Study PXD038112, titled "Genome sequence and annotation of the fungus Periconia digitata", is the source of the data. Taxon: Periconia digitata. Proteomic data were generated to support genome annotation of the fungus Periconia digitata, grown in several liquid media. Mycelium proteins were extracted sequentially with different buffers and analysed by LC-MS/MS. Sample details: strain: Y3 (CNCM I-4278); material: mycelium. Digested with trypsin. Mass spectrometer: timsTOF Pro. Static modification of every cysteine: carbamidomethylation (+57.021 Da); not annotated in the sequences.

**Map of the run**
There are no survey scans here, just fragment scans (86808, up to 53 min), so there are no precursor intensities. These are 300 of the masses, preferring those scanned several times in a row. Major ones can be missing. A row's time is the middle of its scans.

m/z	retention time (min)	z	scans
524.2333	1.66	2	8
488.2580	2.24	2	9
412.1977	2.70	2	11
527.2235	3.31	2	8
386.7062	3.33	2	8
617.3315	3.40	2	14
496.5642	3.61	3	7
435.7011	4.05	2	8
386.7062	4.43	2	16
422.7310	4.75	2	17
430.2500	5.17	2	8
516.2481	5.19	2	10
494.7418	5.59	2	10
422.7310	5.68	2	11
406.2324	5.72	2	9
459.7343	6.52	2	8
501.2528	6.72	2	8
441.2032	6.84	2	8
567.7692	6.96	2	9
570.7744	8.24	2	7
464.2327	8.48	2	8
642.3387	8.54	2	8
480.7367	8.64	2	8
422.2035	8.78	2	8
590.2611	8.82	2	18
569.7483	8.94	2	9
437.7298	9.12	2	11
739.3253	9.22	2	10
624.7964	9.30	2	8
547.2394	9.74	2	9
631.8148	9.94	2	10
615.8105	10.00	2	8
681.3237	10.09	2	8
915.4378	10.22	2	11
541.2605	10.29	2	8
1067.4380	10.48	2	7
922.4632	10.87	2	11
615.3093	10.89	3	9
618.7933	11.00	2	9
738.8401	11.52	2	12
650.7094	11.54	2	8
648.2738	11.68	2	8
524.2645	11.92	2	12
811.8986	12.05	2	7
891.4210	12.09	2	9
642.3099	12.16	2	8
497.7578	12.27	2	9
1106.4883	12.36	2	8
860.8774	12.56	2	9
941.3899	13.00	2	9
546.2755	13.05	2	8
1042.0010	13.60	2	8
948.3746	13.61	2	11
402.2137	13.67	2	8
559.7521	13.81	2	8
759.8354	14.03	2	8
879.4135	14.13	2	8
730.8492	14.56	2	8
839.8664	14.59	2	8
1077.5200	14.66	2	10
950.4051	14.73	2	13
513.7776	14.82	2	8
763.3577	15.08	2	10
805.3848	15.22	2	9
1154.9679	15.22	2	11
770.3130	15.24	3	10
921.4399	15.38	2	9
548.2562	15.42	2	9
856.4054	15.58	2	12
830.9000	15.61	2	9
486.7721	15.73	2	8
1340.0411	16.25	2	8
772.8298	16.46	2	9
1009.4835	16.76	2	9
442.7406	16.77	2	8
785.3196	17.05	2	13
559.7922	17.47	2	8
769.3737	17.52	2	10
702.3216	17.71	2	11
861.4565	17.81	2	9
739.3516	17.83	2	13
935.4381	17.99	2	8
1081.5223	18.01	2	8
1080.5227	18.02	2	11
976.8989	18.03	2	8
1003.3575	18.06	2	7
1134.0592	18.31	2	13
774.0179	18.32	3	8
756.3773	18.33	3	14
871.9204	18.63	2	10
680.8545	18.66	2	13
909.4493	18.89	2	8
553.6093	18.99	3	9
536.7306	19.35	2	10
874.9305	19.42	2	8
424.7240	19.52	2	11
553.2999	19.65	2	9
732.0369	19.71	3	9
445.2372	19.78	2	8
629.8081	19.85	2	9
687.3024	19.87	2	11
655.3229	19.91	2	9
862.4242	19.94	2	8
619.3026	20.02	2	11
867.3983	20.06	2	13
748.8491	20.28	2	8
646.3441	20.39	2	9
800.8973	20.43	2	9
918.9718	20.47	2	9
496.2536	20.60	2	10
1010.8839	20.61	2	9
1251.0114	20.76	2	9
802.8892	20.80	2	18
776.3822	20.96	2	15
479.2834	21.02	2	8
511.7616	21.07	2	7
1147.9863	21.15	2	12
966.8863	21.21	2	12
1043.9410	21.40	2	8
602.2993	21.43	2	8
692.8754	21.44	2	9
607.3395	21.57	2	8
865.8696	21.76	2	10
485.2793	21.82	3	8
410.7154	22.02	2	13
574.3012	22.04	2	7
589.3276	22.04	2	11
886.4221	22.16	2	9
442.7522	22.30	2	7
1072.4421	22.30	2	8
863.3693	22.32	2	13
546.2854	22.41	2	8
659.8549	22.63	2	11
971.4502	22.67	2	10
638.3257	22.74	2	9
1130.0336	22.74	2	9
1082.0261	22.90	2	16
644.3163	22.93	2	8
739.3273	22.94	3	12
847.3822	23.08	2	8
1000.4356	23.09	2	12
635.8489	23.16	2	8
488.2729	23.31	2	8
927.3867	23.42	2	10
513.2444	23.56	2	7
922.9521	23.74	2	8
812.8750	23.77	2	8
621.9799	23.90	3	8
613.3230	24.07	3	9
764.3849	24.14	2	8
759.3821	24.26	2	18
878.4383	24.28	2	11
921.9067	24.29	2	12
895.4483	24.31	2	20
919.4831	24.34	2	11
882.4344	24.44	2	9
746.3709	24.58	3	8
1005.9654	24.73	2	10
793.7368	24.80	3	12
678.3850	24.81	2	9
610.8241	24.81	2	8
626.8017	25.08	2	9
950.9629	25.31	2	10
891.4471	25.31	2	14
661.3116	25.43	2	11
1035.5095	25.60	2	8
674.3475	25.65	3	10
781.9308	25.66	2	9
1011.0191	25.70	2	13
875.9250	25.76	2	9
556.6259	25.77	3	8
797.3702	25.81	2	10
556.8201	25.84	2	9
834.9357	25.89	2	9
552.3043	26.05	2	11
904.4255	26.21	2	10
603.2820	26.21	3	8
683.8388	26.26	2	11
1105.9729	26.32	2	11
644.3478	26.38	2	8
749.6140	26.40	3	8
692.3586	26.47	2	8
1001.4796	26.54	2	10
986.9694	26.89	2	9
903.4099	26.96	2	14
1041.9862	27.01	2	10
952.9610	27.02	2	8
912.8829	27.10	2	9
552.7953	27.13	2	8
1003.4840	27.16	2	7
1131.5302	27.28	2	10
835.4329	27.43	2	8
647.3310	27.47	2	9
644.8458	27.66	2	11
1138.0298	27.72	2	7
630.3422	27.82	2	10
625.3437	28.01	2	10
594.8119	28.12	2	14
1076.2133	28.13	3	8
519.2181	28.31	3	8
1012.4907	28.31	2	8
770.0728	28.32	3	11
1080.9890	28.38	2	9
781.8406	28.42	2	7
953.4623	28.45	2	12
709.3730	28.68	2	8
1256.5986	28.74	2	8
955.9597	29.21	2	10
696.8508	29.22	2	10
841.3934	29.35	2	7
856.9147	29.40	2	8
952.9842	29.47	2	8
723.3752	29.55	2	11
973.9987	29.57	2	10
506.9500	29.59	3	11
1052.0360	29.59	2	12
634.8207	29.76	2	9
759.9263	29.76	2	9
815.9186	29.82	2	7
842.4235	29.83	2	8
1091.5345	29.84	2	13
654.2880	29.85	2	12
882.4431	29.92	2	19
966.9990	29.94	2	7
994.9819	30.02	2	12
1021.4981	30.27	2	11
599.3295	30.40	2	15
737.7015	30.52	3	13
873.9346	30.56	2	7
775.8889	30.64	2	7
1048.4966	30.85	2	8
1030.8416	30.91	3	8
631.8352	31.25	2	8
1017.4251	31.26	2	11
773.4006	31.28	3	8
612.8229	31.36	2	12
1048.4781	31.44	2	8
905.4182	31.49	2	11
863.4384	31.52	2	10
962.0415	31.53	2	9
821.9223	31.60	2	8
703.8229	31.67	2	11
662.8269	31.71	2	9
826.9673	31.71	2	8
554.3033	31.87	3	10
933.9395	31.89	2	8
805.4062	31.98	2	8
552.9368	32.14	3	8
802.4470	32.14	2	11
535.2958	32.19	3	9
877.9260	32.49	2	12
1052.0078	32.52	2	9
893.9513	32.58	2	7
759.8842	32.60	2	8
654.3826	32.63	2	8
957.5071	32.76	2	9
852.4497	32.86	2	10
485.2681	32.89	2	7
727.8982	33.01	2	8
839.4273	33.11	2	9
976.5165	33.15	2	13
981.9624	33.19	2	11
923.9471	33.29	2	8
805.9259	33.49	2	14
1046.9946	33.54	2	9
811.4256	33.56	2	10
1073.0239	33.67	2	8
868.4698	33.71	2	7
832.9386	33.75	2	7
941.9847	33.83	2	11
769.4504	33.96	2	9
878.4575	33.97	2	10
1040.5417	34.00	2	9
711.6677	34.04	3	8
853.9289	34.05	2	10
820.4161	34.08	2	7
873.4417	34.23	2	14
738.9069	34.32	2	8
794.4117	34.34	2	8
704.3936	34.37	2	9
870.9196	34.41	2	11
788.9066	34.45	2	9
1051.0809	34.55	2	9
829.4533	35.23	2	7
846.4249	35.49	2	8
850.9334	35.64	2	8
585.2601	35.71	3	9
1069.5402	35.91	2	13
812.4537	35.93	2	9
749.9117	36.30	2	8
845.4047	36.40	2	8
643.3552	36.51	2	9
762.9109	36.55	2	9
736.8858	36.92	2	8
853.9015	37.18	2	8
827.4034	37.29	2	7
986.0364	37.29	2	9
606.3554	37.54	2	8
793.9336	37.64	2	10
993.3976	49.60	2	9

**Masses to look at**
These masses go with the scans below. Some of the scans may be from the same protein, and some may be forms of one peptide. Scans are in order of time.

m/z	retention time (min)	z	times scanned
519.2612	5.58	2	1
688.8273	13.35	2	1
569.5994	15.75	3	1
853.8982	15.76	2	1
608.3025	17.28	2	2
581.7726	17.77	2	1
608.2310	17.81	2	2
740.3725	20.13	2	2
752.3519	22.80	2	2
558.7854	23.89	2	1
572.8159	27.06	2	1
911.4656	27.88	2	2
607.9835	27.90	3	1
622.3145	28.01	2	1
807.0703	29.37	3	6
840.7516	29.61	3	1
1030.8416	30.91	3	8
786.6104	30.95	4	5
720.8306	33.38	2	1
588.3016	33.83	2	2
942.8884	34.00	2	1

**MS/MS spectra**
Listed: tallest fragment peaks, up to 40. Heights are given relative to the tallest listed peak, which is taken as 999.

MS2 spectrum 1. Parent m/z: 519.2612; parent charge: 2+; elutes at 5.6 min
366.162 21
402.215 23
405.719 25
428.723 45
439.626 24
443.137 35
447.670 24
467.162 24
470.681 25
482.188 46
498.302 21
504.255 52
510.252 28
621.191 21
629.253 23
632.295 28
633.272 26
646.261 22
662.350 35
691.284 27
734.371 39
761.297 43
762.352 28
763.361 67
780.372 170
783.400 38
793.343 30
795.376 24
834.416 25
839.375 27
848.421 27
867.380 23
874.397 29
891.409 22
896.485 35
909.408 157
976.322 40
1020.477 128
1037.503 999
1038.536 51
Annotation:
mz,ion
780.372,y6
909.408,y7 +E
762.352,b6
891.409,b7 +E
763.361,y6-NH3
646.261,b5-NH3
874.397,b7-NH3
734.371,a6
510.252,precursor-H2O²⁺
Candidate peptides: {"KEFEEVEK": "possible"}
Protein: HPt domain-containing protein (PDIGIT_LOCUS1043, A0A9W4U4J8), if the peptide is right

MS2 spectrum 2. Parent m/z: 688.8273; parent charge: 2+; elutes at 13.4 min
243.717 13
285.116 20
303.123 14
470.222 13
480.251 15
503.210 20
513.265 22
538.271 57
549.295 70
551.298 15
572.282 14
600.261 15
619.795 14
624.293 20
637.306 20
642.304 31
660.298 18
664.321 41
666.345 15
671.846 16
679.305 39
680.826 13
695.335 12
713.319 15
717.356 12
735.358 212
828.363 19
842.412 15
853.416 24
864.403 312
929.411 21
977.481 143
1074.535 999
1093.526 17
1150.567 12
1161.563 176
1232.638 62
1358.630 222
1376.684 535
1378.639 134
Annotation:
mz,ion
549.295,y5
664.321,y6 +D
735.358,y7 +A
864.403,y8 +E
977.481,y9 +I
1074.535,y10 +P
1161.563,y11 +S
513.265,b6
642.304,b7 +E
828.363,b9 +AD
929.411,b10 +T
572.282,y11-H2O²⁺
285.116,b4-H2O
624.293,b7-H2O
695.335,b8-H2O
Candidate peptides: {"GSASPIEADTATTR": "confident"}
Protein: FHA domain-containing protein (PDIGIT_LOCUS9024, A0A9W4UJB9)

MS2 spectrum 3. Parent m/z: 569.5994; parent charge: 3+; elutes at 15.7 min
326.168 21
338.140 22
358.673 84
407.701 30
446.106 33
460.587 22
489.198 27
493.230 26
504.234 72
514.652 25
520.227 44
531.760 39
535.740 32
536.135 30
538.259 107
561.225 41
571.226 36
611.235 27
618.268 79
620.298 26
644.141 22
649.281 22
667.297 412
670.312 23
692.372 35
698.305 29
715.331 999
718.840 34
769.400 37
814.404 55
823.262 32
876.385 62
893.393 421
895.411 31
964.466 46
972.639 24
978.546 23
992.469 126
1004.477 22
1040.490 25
Annotation:
mz,ion
504.234,y4
618.268,y5 +N
715.331,y6 +P
814.404,y7 +V
407.701,y7²⁺
1040.490,y9 +PE
338.140,b3 +EHA
538.259,b5 +SI
667.297,b6 +E
893.393,b8 +PE
992.469,b9 +V
698.305,y6-NH3
649.281,b6-H2O
964.466,a9
326.168,int(PEV)
Candidate peptides: {"EHASIEPEVPNEEAR": "probable"}
Protein: FHA domain-containing protein (PDIGIT_LOCUS9024, A0A9W4UJB9)

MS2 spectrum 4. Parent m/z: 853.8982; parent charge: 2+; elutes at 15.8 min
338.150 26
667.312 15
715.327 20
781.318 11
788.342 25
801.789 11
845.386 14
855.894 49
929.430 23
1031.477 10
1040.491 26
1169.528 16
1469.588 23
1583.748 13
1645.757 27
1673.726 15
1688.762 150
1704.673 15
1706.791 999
The same neutral mass as scan 3, in a different charge state and at about the same time. Shared peaks include that scan's b6, y6 and y9.
Annotation:
mz,ion
715.327,y6
1040.491,y9 +PEV
1169.528,y10 +E
338.150,b3 +EHA
667.312,b6 +SIE
845.386,precursor-NH3²⁺
1706.791,precursor
Candidate peptides: {"EHASIEPEVPNEEAR": "probable"}
Protein: FHA domain-containing protein (PDIGIT_LOCUS9024, A0A9W4UJB9)

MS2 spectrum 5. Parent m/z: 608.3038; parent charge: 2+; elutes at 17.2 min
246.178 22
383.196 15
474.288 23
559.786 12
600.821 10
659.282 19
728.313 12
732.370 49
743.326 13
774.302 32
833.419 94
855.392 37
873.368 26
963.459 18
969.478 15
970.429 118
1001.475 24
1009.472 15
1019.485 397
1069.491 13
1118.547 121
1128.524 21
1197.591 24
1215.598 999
Annotation:
mz,ion
246.178,y2 +VK
474.288,y4 +LD
732.370,y6 +EE
833.419,y7 +T
1019.485,y9 +GE
1118.547,y10 +V
559.786,y10²⁺
383.196,b4
855.392,b8
970.429,b9 +D
1069.491,b10 +V
1001.475,y9-H2O
1215.598,precursor
Candidate peptides: {"PVGETEELDVK": "confident"}
Protein: FHA domain-containing protein (PDIGIT_LOCUS9024, A0A9W4UJB9)

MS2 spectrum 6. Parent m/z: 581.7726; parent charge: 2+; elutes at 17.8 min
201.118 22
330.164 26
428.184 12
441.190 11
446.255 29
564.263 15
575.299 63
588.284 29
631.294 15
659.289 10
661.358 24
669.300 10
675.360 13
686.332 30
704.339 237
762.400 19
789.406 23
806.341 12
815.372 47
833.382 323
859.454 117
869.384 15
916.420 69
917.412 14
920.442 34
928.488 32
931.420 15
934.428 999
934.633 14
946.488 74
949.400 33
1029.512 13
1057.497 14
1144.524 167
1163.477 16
Annotation:
mz,ion
446.255,y4
575.299,y5 +E
704.339,y6 +E
833.382,y7 +E
934.428,y8 +T
330.164,b3 +DIT
686.332,y6-H2O
815.372,y7-H2O
916.420,y8-H2O
441.190,b4-H2O
869.384,b8-H2O
Candidate peptides: {"DITEEEGLEK": "confident"}
Protein: HPt domain-containing protein (PDIGIT_LOCUS1043, A0A9W4U4J8)

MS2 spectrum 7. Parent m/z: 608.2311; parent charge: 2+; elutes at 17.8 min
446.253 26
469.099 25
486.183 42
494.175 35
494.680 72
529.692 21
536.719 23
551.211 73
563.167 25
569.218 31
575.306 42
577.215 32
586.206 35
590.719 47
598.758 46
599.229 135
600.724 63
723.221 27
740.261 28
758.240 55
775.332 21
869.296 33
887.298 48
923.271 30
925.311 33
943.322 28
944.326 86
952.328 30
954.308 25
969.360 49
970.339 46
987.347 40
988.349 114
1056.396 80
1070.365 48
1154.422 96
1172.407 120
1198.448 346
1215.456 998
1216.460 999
Annotation:
mz,ion
446.253,y4
575.306,y5 +E
987.347,y8 +TE[Cation:Fe]E
494.175,y8²⁺
970.339,y8-NH3
599.229,precursor-H2O²⁺
1215.456,precursor
1216.460,precursor isotope
Candidate peptides: {"DITEEEGLEK + an iron(III) ion in place of three protons (+52.911 Da) (site open)": "possible"}
Protein: HPt domain-containing protein (PDIGIT_LOCUS1043, A0A9W4U4J8), if the peptide is right

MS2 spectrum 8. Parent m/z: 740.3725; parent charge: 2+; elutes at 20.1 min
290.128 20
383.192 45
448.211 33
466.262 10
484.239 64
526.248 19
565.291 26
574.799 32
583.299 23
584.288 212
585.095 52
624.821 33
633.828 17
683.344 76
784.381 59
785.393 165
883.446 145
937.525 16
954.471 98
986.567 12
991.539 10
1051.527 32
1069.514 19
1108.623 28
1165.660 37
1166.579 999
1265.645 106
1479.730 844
Annotation:
mz,ion
584.288,y5
683.344,y6 +V
784.381,y7 +T
883.446,y8 +V
1069.514,y10 +DA
1166.579,y11 +P
1265.645,y12 +V
526.248,b5
1051.527,y10-H2O
574.799,y11-H2O²⁺
624.821,y12-NH3²⁺
1479.730,precursor
383.192,int(VPDA)
484.239,int(PDAVT)
Candidate peptides: {"DVVPDAVTVGQDHK": "confident"}
Protein: PH domain-containing protein (PDIGIT_LOCUS1095, A0A9W4U303)

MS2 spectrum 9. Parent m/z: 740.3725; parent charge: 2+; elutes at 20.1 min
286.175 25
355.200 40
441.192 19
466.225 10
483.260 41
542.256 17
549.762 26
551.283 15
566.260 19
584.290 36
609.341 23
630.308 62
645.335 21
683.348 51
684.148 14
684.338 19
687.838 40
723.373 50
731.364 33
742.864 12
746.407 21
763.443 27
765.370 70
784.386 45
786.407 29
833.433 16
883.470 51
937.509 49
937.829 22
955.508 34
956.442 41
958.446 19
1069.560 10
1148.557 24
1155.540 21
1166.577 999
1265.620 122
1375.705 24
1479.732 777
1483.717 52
The same precursor as scan 8 and at about the same time. The peaks in common include scan 8's y5, y6, y7 and y11.
Annotation:
mz,ion
584.290,y5
683.348,y6 +V
784.386,y7 +T
883.470,y8 +V
1166.577,y11 +PDA
566.260,y5-H2O
1148.557,y11-H2O
286.175,a3
731.364,precursor-H2O²⁺
Candidate peptides: {"DVVPDAVTVGQDHK": "likely"}
Protein: PH domain-containing protein (PDIGIT_LOCUS1095, A0A9W4U303), if the peptide is right

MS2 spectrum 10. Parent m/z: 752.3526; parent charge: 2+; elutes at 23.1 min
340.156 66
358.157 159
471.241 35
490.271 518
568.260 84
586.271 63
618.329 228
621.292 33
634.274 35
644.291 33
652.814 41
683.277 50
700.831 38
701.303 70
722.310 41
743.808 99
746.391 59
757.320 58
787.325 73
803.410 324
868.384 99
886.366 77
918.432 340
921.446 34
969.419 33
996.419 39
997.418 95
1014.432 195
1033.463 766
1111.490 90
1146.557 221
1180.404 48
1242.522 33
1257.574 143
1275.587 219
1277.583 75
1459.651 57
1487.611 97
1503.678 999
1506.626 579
Annotation:
mz,ion
490.271,y4
618.329,y5 +Q
746.391,y6 +Q
803.410,y7 +G
918.432,y8 +D
1033.463,y9 +D
1146.557,y10 +I
1275.587,y11 +E
358.157,b3 +EVE
471.241,b4 +I
586.271,b5 +D
701.303,b6 +D
886.366,b8 +GQ
1014.432,b9 +Q
1111.490,b10 +P
1257.574,y11-H2O
340.156,b3-H2O
568.260,b5-H2O
683.277,b6-H2O
996.419,b9-H2O
997.418,b9-NH3
Candidate peptides: {"EVEIDDGQQPAFR": "confident"}
Protein: Sister chromatid separation protein (PDIGIT_LOCUS8523, A0A9W4UIE2)

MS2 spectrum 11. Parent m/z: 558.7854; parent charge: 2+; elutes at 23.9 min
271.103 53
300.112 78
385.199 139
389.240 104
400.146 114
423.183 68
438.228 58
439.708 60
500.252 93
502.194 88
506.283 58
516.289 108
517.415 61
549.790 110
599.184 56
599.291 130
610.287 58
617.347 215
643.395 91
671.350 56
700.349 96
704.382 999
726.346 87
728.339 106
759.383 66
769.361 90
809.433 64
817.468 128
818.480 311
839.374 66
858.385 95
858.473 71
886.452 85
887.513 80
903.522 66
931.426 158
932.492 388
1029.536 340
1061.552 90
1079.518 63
Annotation:
mz,ion
389.240,y3 +ELK
617.347,y5 +VE
704.382,y6 +S
817.468,y7 +I
932.492,y8 +D
1029.536,y9 +P
728.339,b7
839.374,b8-H2O
700.349,a7
549.790,precursor-H2O²⁺
Candidate peptides: {"SPDISVEELK": "confident"}
Protein: Sister chromatid separation protein (PDIGIT_LOCUS8523, A0A9W4UIE2)

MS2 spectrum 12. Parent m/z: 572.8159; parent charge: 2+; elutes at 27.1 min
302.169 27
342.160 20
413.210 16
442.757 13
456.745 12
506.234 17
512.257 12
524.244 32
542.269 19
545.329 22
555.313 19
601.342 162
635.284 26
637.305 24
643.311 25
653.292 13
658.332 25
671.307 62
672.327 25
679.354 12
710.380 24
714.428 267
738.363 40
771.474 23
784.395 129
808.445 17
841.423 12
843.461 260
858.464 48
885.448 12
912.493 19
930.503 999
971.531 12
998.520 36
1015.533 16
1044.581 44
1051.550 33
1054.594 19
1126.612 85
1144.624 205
Annotation:
mz,ion
601.342,y5
714.428,y6 +L
843.461,y7 +E
930.503,y8 +S
302.169,b3 +TLS
738.363,b7
885.448,b8 +F
998.520,b9 +L
912.493,y8-H2O
456.745,y8-H2O²⁺
413.210,b4-H2O
710.380,a7
1144.624,precursor
Candidate peptides: {"TLSELGHFLK": "confident"}
Protein: HPt domain-containing protein (PDIGIT_LOCUS1043, A0A9W4U4J8)

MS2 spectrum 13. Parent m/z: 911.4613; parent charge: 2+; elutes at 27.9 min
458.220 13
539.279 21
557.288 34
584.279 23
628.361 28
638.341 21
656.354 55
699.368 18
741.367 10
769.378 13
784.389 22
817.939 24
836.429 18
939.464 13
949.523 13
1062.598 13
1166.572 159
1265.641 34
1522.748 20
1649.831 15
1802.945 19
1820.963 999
Against scan 8, the neutral mass is about 342.18 Da heavier. Shared peaks include that scan's y5, y7, y11 and y12.
Annotation:
mz,ion
584.279,y5
784.389,y7 +TV
1166.572,y11
1265.641,y12 +V
1649.831,y16
458.220,b5
557.288,b6 +V
656.354,b7 +V
939.464,b10 +PDA
539.279,b6-H2O
638.341,b7-H2O
628.361,a7
Candidate peptides: {"ATIGDVVPDAVTVGQDHK": "probable"}
Protein: PH domain-containing protein (PDIGIT_LOCUS1095, A0A9W4U303)

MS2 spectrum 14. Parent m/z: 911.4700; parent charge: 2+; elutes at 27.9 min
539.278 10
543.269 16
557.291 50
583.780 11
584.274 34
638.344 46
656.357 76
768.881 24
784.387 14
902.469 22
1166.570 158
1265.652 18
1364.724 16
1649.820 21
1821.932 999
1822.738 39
The same precursor as scan 13 and at about the same time. The peaks in common include that scan's b6, b7, y5, y7, y11, y12 and y16.
Annotation:
mz,ion
584.274,y5
784.387,y7 +TV
1166.570,y11
583.780,y11²⁺
1265.652,y12 +V
1364.724,y13 +V
768.881,y15²⁺ +GD
1649.820,y16 +I
557.291,b6
656.357,b7 +V
539.278,b6-H2O
638.344,b7-H2O
902.469,precursor-H2O²⁺
1821.932,precursor
Candidate peptides: {"ATIGDVVPDAVTVGQDHK": "probable"}
Protein: PH domain-containing protein (PDIGIT_LOCUS1095, A0A9W4U303)

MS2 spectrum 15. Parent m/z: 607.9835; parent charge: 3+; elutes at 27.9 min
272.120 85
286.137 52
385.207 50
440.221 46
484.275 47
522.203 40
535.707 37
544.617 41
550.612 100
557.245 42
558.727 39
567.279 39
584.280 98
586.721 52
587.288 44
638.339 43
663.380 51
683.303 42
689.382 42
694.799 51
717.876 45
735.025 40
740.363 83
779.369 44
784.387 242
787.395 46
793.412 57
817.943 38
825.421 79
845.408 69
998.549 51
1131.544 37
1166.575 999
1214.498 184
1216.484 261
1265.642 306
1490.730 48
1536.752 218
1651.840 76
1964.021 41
Same neutral mass as scan 14, at another charge and at about the same time. Shared peaks include scan 14's y5, y7, y11 and y12.
Annotation:
mz,ion
584.280,y5
784.387,y7 +TV
1166.575,y11
1265.642,y12 +V
740.363,y14²⁺ +DV
1536.752,y15 +G
825.421,y16²⁺ +I
440.221,b5-H2O
638.339,b7-H2O
272.120,int(GDV)
286.137,int(IGD)
385.207,int(IGDV)
Candidate peptides: {"ATIGDVVPDAVTVGQDHK": "probable"}
Protein: PH domain-containing protein (PDIGIT_LOCUS1095, A0A9W4U303)

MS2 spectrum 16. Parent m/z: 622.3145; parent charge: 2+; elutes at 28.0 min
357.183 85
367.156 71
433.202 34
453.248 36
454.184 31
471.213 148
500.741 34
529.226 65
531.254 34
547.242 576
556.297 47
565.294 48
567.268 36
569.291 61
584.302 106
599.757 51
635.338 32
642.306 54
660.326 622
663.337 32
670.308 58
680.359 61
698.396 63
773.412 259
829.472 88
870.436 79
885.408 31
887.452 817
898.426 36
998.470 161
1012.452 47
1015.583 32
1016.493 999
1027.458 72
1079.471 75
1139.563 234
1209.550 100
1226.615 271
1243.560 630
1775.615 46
Annotation:
mz,ion
433.202,y3 +EER
547.242,y4 +N
660.326,y5 +L
773.412,y6 +L
887.452,y7 +N
1016.493,y8 +E
565.294,y9²⁺ +L
471.213,b4
584.302,b5 +L
529.226,y4-H2O
870.436,y7-NH3
454.184,b4-NH3
567.268,b5-NH3
680.359,b6-NH3
Candidate peptides: {"NLENLLNEER": "confident"}
Protein: FHA domain-containing protein (PDIGIT_LOCUS9024, A0A9W4UJB9)

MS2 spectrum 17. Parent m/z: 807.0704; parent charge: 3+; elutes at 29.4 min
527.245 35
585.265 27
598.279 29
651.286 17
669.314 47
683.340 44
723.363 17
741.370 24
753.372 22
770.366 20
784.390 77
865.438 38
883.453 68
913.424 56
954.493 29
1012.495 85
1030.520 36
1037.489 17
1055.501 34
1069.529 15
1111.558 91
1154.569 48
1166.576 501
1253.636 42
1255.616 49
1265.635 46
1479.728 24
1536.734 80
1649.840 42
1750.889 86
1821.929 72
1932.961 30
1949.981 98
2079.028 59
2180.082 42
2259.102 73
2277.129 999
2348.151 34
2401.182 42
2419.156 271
Relative to scan 15, the neutral mass is about 597.26 Da heavier. The peaks in common include scan 15's y7, y11 and y12.
Annotation:
mz,ion
683.340,y6
784.390,y7 +T
954.493,y9 +AV
1069.529,y10 +D
1166.576,y11 +P
1265.635,y12 +V
1479.728,y14 +DV
1649.840,y16 +IG
1750.889,y17 +T
1821.929,y18 +A
1949.981,y19 +Q
2079.028,y20 +E
2180.082,y21 +T
2277.129,y22 +P
2348.151,y23 +A
598.279,b6
669.314,b7 +A
770.366,b8 +T
883.453,b9 +I
1055.501,b11 +GD
1154.569,b12 +V
1253.636,b13 +V
1536.734,b16 +PDA
1932.961,y19-NH3
2259.102,y22-H2O
865.438,b9-H2O
1037.489,b11-H2O
527.245,int(PTEQA)
Candidate peptides: {"AAPTEQATIGDVVPDAVTVGQDHK": "confident"}
Protein: PH domain-containing protein (PDIGIT_LOCUS1095, A0A9W4U303)

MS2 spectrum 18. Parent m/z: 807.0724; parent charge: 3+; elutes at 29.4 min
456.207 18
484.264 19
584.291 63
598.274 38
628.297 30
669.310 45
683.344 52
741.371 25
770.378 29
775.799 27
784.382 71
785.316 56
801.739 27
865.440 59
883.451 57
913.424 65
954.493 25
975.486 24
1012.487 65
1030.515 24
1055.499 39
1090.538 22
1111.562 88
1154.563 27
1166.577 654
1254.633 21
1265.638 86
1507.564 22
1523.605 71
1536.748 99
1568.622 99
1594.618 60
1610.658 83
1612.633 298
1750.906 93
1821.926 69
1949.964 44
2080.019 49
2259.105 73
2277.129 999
The same precursor as scan 17 and at about the same time. Recurring here: scan 17's y7, y9, y11, y12, y17, y18, y19 and y22.
Annotation:
mz,ion
683.344,y6
784.382,y7 +T
954.493,y9 +AV
1166.577,y11 +PD
1265.638,y12 +V
1750.906,y17
1821.926,y18 +A
1949.964,y19 +Q
975.486,y19²⁺
1090.538,y21²⁺ +TE
2277.129,y22 +P
598.274,b6
669.310,b7 +A
770.378,b8 +T
883.451,b9 +I
1055.499,b11 +GD
1154.563,b12 +V
1536.748,b16
2259.105,y22-H2O
865.440,b9-H2O
456.207,int(PTEQ)
Candidate peptides: {"AAPTEQATIGDVVPDAVTVGQDHK": "confident"}
Protein: PH domain-containing protein (PDIGIT_LOCUS1095, A0A9W4U303)

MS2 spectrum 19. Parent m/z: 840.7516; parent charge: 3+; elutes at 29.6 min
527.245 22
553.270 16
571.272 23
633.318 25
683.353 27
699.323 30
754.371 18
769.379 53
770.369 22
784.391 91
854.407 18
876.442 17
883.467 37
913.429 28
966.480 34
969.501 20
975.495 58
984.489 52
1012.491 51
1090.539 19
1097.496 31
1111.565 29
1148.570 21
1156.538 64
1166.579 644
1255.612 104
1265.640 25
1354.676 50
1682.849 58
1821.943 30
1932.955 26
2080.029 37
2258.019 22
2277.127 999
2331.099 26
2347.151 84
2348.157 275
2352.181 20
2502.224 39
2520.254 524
Compared with scan 18, this peptide measures about 101.04 Da heavier. Shared peaks include scan 18's y6, y7, y11, y12, y18, y19²⁺, y21²⁺ and y22. Shifted by that mass: that scan's b6 to 699.323 (b7 here), b9 to 984.489 (b10 here), b11 to 1156.538 (b12 here), b12 to 1255.612 (b13 here).
Annotation:
mz,ion
683.353,y6
784.391,y7 +T
883.467,y8 +V
1166.579,y11 +PDA
1265.640,y12 +V
633.318,y12²⁺
1821.943,y18
975.495,y19²⁺ +Q
1090.539,y21²⁺ +TE
2277.127,y22 +P
2348.157,y23 +A
571.272,b6
699.323,b7 +Q
770.369,b8 +A
984.489,b10 +TI
1156.538,b12 +GD
1255.612,b13 +V
1354.676,b14 +V
1148.570,y11-H2O
1932.955,y19-NH3
553.270,b6-H2O
966.480,b10-H2O
2520.254,precursor
527.245,int(PTEQA)
Candidate peptides: {"TAAPTEQATIGDVVPDAVTVGQDHK": "confident"}
Protein: PH domain-containing protein (PDIGIT_LOCUS1095, A0A9W4U303)

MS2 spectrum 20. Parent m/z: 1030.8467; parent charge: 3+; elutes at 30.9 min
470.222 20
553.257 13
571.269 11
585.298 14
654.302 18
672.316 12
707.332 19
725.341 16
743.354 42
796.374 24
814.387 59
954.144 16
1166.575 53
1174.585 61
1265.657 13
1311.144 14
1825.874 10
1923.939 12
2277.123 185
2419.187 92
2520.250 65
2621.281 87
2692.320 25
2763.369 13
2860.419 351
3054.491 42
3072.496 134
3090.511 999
Relative to scan 19, this peptide measures about 570.29 Da heavier. The peaks in common include scan 19's y11 and y22. Shifted by that mass: that scan's b13 to 1825.874 (b19 here).
Annotation:
mz,ion
1166.575,y11
2277.123,y22
1174.585,y23²⁺ +A
2419.187,y24 +A
2520.250,y25 +T
2621.281,y26 +T
1311.144,y26²⁺
2763.369,y28 +AA
2860.419,y29 +P
954.144,y29³⁺
470.222,b5
571.269,b6 +T
672.316,b7 +T
743.354,b8 +A
814.387,b9 +A
1825.874,b19
2692.320,b28
553.257,b6-H2O
654.302,b7-H2O
725.341,b8-H2O
796.374,b9-H2O
3090.511,precursor
Candidate peptides: {"ETPAATTAAPTEQATIGDVVPDAVTVGQDHK": "probable"}
Protein: PH domain-containing protein (PDIGIT_LOCUS1095, A0A9W4U303)

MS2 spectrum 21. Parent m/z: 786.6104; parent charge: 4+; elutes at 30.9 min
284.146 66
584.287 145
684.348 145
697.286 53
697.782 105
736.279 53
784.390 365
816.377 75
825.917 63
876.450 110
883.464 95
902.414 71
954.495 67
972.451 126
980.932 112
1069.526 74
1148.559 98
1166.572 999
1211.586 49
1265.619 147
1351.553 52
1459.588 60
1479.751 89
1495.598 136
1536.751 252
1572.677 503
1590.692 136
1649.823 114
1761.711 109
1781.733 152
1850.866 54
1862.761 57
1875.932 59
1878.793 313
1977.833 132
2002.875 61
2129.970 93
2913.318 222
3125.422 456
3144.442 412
Annotation: none made
Candidate peptides: no reliable match

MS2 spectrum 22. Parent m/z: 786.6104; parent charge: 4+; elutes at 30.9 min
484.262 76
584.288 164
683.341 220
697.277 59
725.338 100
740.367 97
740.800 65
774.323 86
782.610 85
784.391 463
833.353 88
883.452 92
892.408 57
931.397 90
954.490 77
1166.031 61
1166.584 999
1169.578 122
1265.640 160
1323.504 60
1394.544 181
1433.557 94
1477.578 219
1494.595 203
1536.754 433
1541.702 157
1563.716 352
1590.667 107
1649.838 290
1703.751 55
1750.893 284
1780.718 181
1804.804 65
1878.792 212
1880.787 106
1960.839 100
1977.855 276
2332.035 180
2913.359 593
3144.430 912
Annotation:
mz,ion
584.288,y5
683.341,y6 +V
784.391,y7 +T
883.452,y8 +V
954.490,y9 +A
1166.584,y11 +PD
1265.640,y12 +V
740.367,y14²⁺ +DV
1536.754,y15 +G
1649.838,y16 +I
1750.893,y17 +T
2913.359,y29
1494.595,b15
1878.792,b19
1977.855,b20 +V
725.338,b8-H2O
1477.578,b15-NH3
1590.667,b16-NH3
1960.839,b20-NH3
Candidate peptides: {"ETPAATTAAPTEQATIGDVVPDAVTVGQDHK with an iron(III) ion in place of three protons (+52.911 Da) (unlocalised)": "possible"}
Protein: PH domain-containing protein (PDIGIT_LOCUS1095, A0A9W4U303), if the peptide is right

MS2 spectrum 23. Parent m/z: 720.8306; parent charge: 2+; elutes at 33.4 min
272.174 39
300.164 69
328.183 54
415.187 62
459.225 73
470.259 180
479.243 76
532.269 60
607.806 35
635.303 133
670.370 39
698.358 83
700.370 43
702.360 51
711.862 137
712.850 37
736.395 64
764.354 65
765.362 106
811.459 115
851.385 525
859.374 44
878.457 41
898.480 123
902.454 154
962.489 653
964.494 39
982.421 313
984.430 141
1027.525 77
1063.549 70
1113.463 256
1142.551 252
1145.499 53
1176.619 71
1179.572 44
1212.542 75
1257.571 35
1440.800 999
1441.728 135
Annotation:
mz,ion
635.303,y5
764.354,y6 +E
851.385,y7 +S
982.421,y8 +M
1113.463,y9 +M
1212.542,y10 +V
328.183,b3 +LDV
459.225,b4 +M
Candidate peptides: {"LDVMMSEMSELR": "probable"}
Protein: FHA domain-containing protein (PDIGIT_LOCUS9024, A0A9W4UJB9)

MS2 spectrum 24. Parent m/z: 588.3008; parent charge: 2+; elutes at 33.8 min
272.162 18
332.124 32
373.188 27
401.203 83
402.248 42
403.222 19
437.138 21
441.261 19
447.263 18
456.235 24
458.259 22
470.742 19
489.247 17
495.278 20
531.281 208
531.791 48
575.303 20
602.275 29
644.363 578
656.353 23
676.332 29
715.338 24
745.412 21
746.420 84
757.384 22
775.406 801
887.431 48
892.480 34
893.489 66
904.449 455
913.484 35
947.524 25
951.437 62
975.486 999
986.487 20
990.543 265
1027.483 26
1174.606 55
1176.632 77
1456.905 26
Annotation:
mz,ion
402.248,y3 +NIR
531.281,y4 +E
644.363,y5 +I
775.406,y6 +M
904.449,y7 +E
975.486,y8 +A
272.162,b3 +SLA
401.203,b4 +E
757.384,y6-H2O
887.431,y7-NH3
332.124,int(AEM)
Candidate peptides: {"SLAEMIENIR": "confident"}
Protein: FHA domain-containing protein (PDIGIT_LOCUS9024, A0A9W4UJB9)

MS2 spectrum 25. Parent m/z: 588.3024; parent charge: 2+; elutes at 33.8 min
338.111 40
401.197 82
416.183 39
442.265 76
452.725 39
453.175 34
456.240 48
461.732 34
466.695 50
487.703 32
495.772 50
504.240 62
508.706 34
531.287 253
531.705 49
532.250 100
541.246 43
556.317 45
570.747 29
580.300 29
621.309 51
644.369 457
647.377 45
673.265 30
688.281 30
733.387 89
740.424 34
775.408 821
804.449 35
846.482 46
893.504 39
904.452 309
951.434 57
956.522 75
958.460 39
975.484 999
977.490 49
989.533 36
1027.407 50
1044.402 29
Same precursor as scan 24 and at about the same time. Recurring here: scan 24's b4, y4, y5, y6, y7 and y8.
Annotation:
mz,ion
531.287,y4
644.369,y5 +I
775.408,y6 +M
904.452,y7 +E
452.725,y7²⁺
975.484,y8 +A
401.197,b4
532.250,b5 +M
958.460,y8-NH3
Candidate peptides: {"SLAEMIENIR": "confident"}
Protein: FHA domain-containing protein (PDIGIT_LOCUS9024, A0A9W4UJB9)

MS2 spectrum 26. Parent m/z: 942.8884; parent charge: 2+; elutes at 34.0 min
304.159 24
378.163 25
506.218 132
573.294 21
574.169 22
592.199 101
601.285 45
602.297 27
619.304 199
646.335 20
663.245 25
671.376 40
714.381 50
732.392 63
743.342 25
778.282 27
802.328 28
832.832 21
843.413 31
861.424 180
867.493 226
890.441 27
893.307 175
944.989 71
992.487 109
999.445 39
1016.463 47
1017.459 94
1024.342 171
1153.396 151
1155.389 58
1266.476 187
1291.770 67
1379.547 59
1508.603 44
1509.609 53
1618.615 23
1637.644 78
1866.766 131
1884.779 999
Annotation:
mz,ion
304.159,y2 +ER
663.245,y5 +DED
778.282,y6 +D
893.307,y7 +D
1024.342,y8 +M
1153.396,y9 +E
1266.476,y10 +L
1379.547,y11 +I
378.163,b3 +TFE
506.218,b4 +Q
619.304,b5 +I
732.392,b6 +L
861.424,b7 +E
992.487,b8 +M
1618.615,y13-H2O
601.285,b5-H2O
714.381,b6-H2O
843.413,b7-H2O
Candidate peptides: {"TFEQILEMDDDEDER": "confident"}
Protein: HPt domain-containing protein (PDIGIT_LOCUS1043, A0A9W4U4J8)

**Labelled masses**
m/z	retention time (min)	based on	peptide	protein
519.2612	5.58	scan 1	KEFEEVEK (uncertain)	HPt domain-containing protein (A0A9W4U4J8), if the peptide is right
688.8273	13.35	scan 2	GSASPIEADTATTR	FHA domain-containing protein (A0A9W4UJB9)
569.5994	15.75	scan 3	EHASIEPEVPNEEAR	FHA domain-containing protein (A0A9W4UJB9)
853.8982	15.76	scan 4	EHASIEPEVPNEEAR	FHA domain-containing protein (A0A9W4UJB9)
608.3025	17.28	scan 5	PVGETEELDVK	FHA domain-containing protein (A0A9W4UJB9)
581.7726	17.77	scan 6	DITEEEGLEK	HPt domain-containing protein (A0A9W4U4J8)
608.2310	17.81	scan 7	DITEEEGLEK plus an iron(III) ion in place of three protons (+52.911 Da), site not determined (only a guess)	HPt domain-containing protein (A0A9W4U4J8), if the peptide is right
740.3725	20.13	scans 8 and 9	DVVPDAVTVGQDHK	PH domain-containing protein (A0A9W4U303)
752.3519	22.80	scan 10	EVEIDDGQQPAFR	Sister chromatid separation protein (A0A9W4UIE2)
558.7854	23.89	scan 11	SPDISVEELK	Sister chromatid separation protein (A0A9W4UIE2)
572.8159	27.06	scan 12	TLSELGHFLK	HPt domain-containing protein (A0A9W4U4J8)
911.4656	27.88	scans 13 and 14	ATIGDVVPDAVTVGQDHK	PH domain-containing protein (A0A9W4U303)
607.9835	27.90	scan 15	ATIGDVVPDAVTVGQDHK	PH domain-containing protein (A0A9W4U303)
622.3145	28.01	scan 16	NLENLLNEER	FHA domain-containing protein (A0A9W4UJB9)
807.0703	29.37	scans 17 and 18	AAPTEQATIGDVVPDAVTVGQDHK	PH domain-containing protein (A0A9W4U303)
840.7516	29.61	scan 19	TAAPTEQATIGDVVPDAVTVGQDHK	PH domain-containing protein (A0A9W4U303)
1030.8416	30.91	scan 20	ETPAATTAAPTEQATIGDVVPDAVTVGQDHK	PH domain-containing protein (A0A9W4U303)
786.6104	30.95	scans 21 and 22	ETPAATTAAPTEQATIGDVVPDAVTVGQDHK plus an iron(III) ion in place of three protons (+52.911 Da), site not determined (only a guess)	PH domain-containing protein (A0A9W4U303), if the peptide is right
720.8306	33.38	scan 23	LDVMMSEMSELR	FHA domain-containing protein (A0A9W4UJB9)
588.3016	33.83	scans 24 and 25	SLAEMIENIR	FHA domain-containing protein (A0A9W4UJB9)
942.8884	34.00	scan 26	TFEQILEMDDDEDER	HPt domain-containing protein (A0A9W4U4J8)

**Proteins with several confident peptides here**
- Scans 2, 3, 4, 5, 16, 23, 24 and 25: 6 peptides of FHA domain-containing protein (PDIGIT_LOCUS9024, A0A9W4UJB9). These scans cover residues 494-503, 519-533, 553-566, 571-582, 601-610 and 676-686 of its 733 residues.
- Scans 6, 12 and 26: 3 peptides of HPt domain-containing protein (PDIGIT_LOCUS1043, A0A9W4U4J8). These scans cover residues 51-65, 97-106 and 138-147 of its 175 residues. Scans 1 and 7 may belong here too.
- Scans 8, 13, 14, 15, 17, 18, 19 and 20: 5 peptides of PH domain-containing protein (PDIGIT_LOCUS1095, A0A9W4U303). These scans cover residues 645-675 of its 684 residues. Scans 9 and 22 may belong here too.
- Scans 10 and 11: 2 peptides of Sister chromatid separation protein (PDIGIT_LOCUS8523, A0A9W4UIE2). These scans cover residues 142-154 and 446-455 of its 689 residues.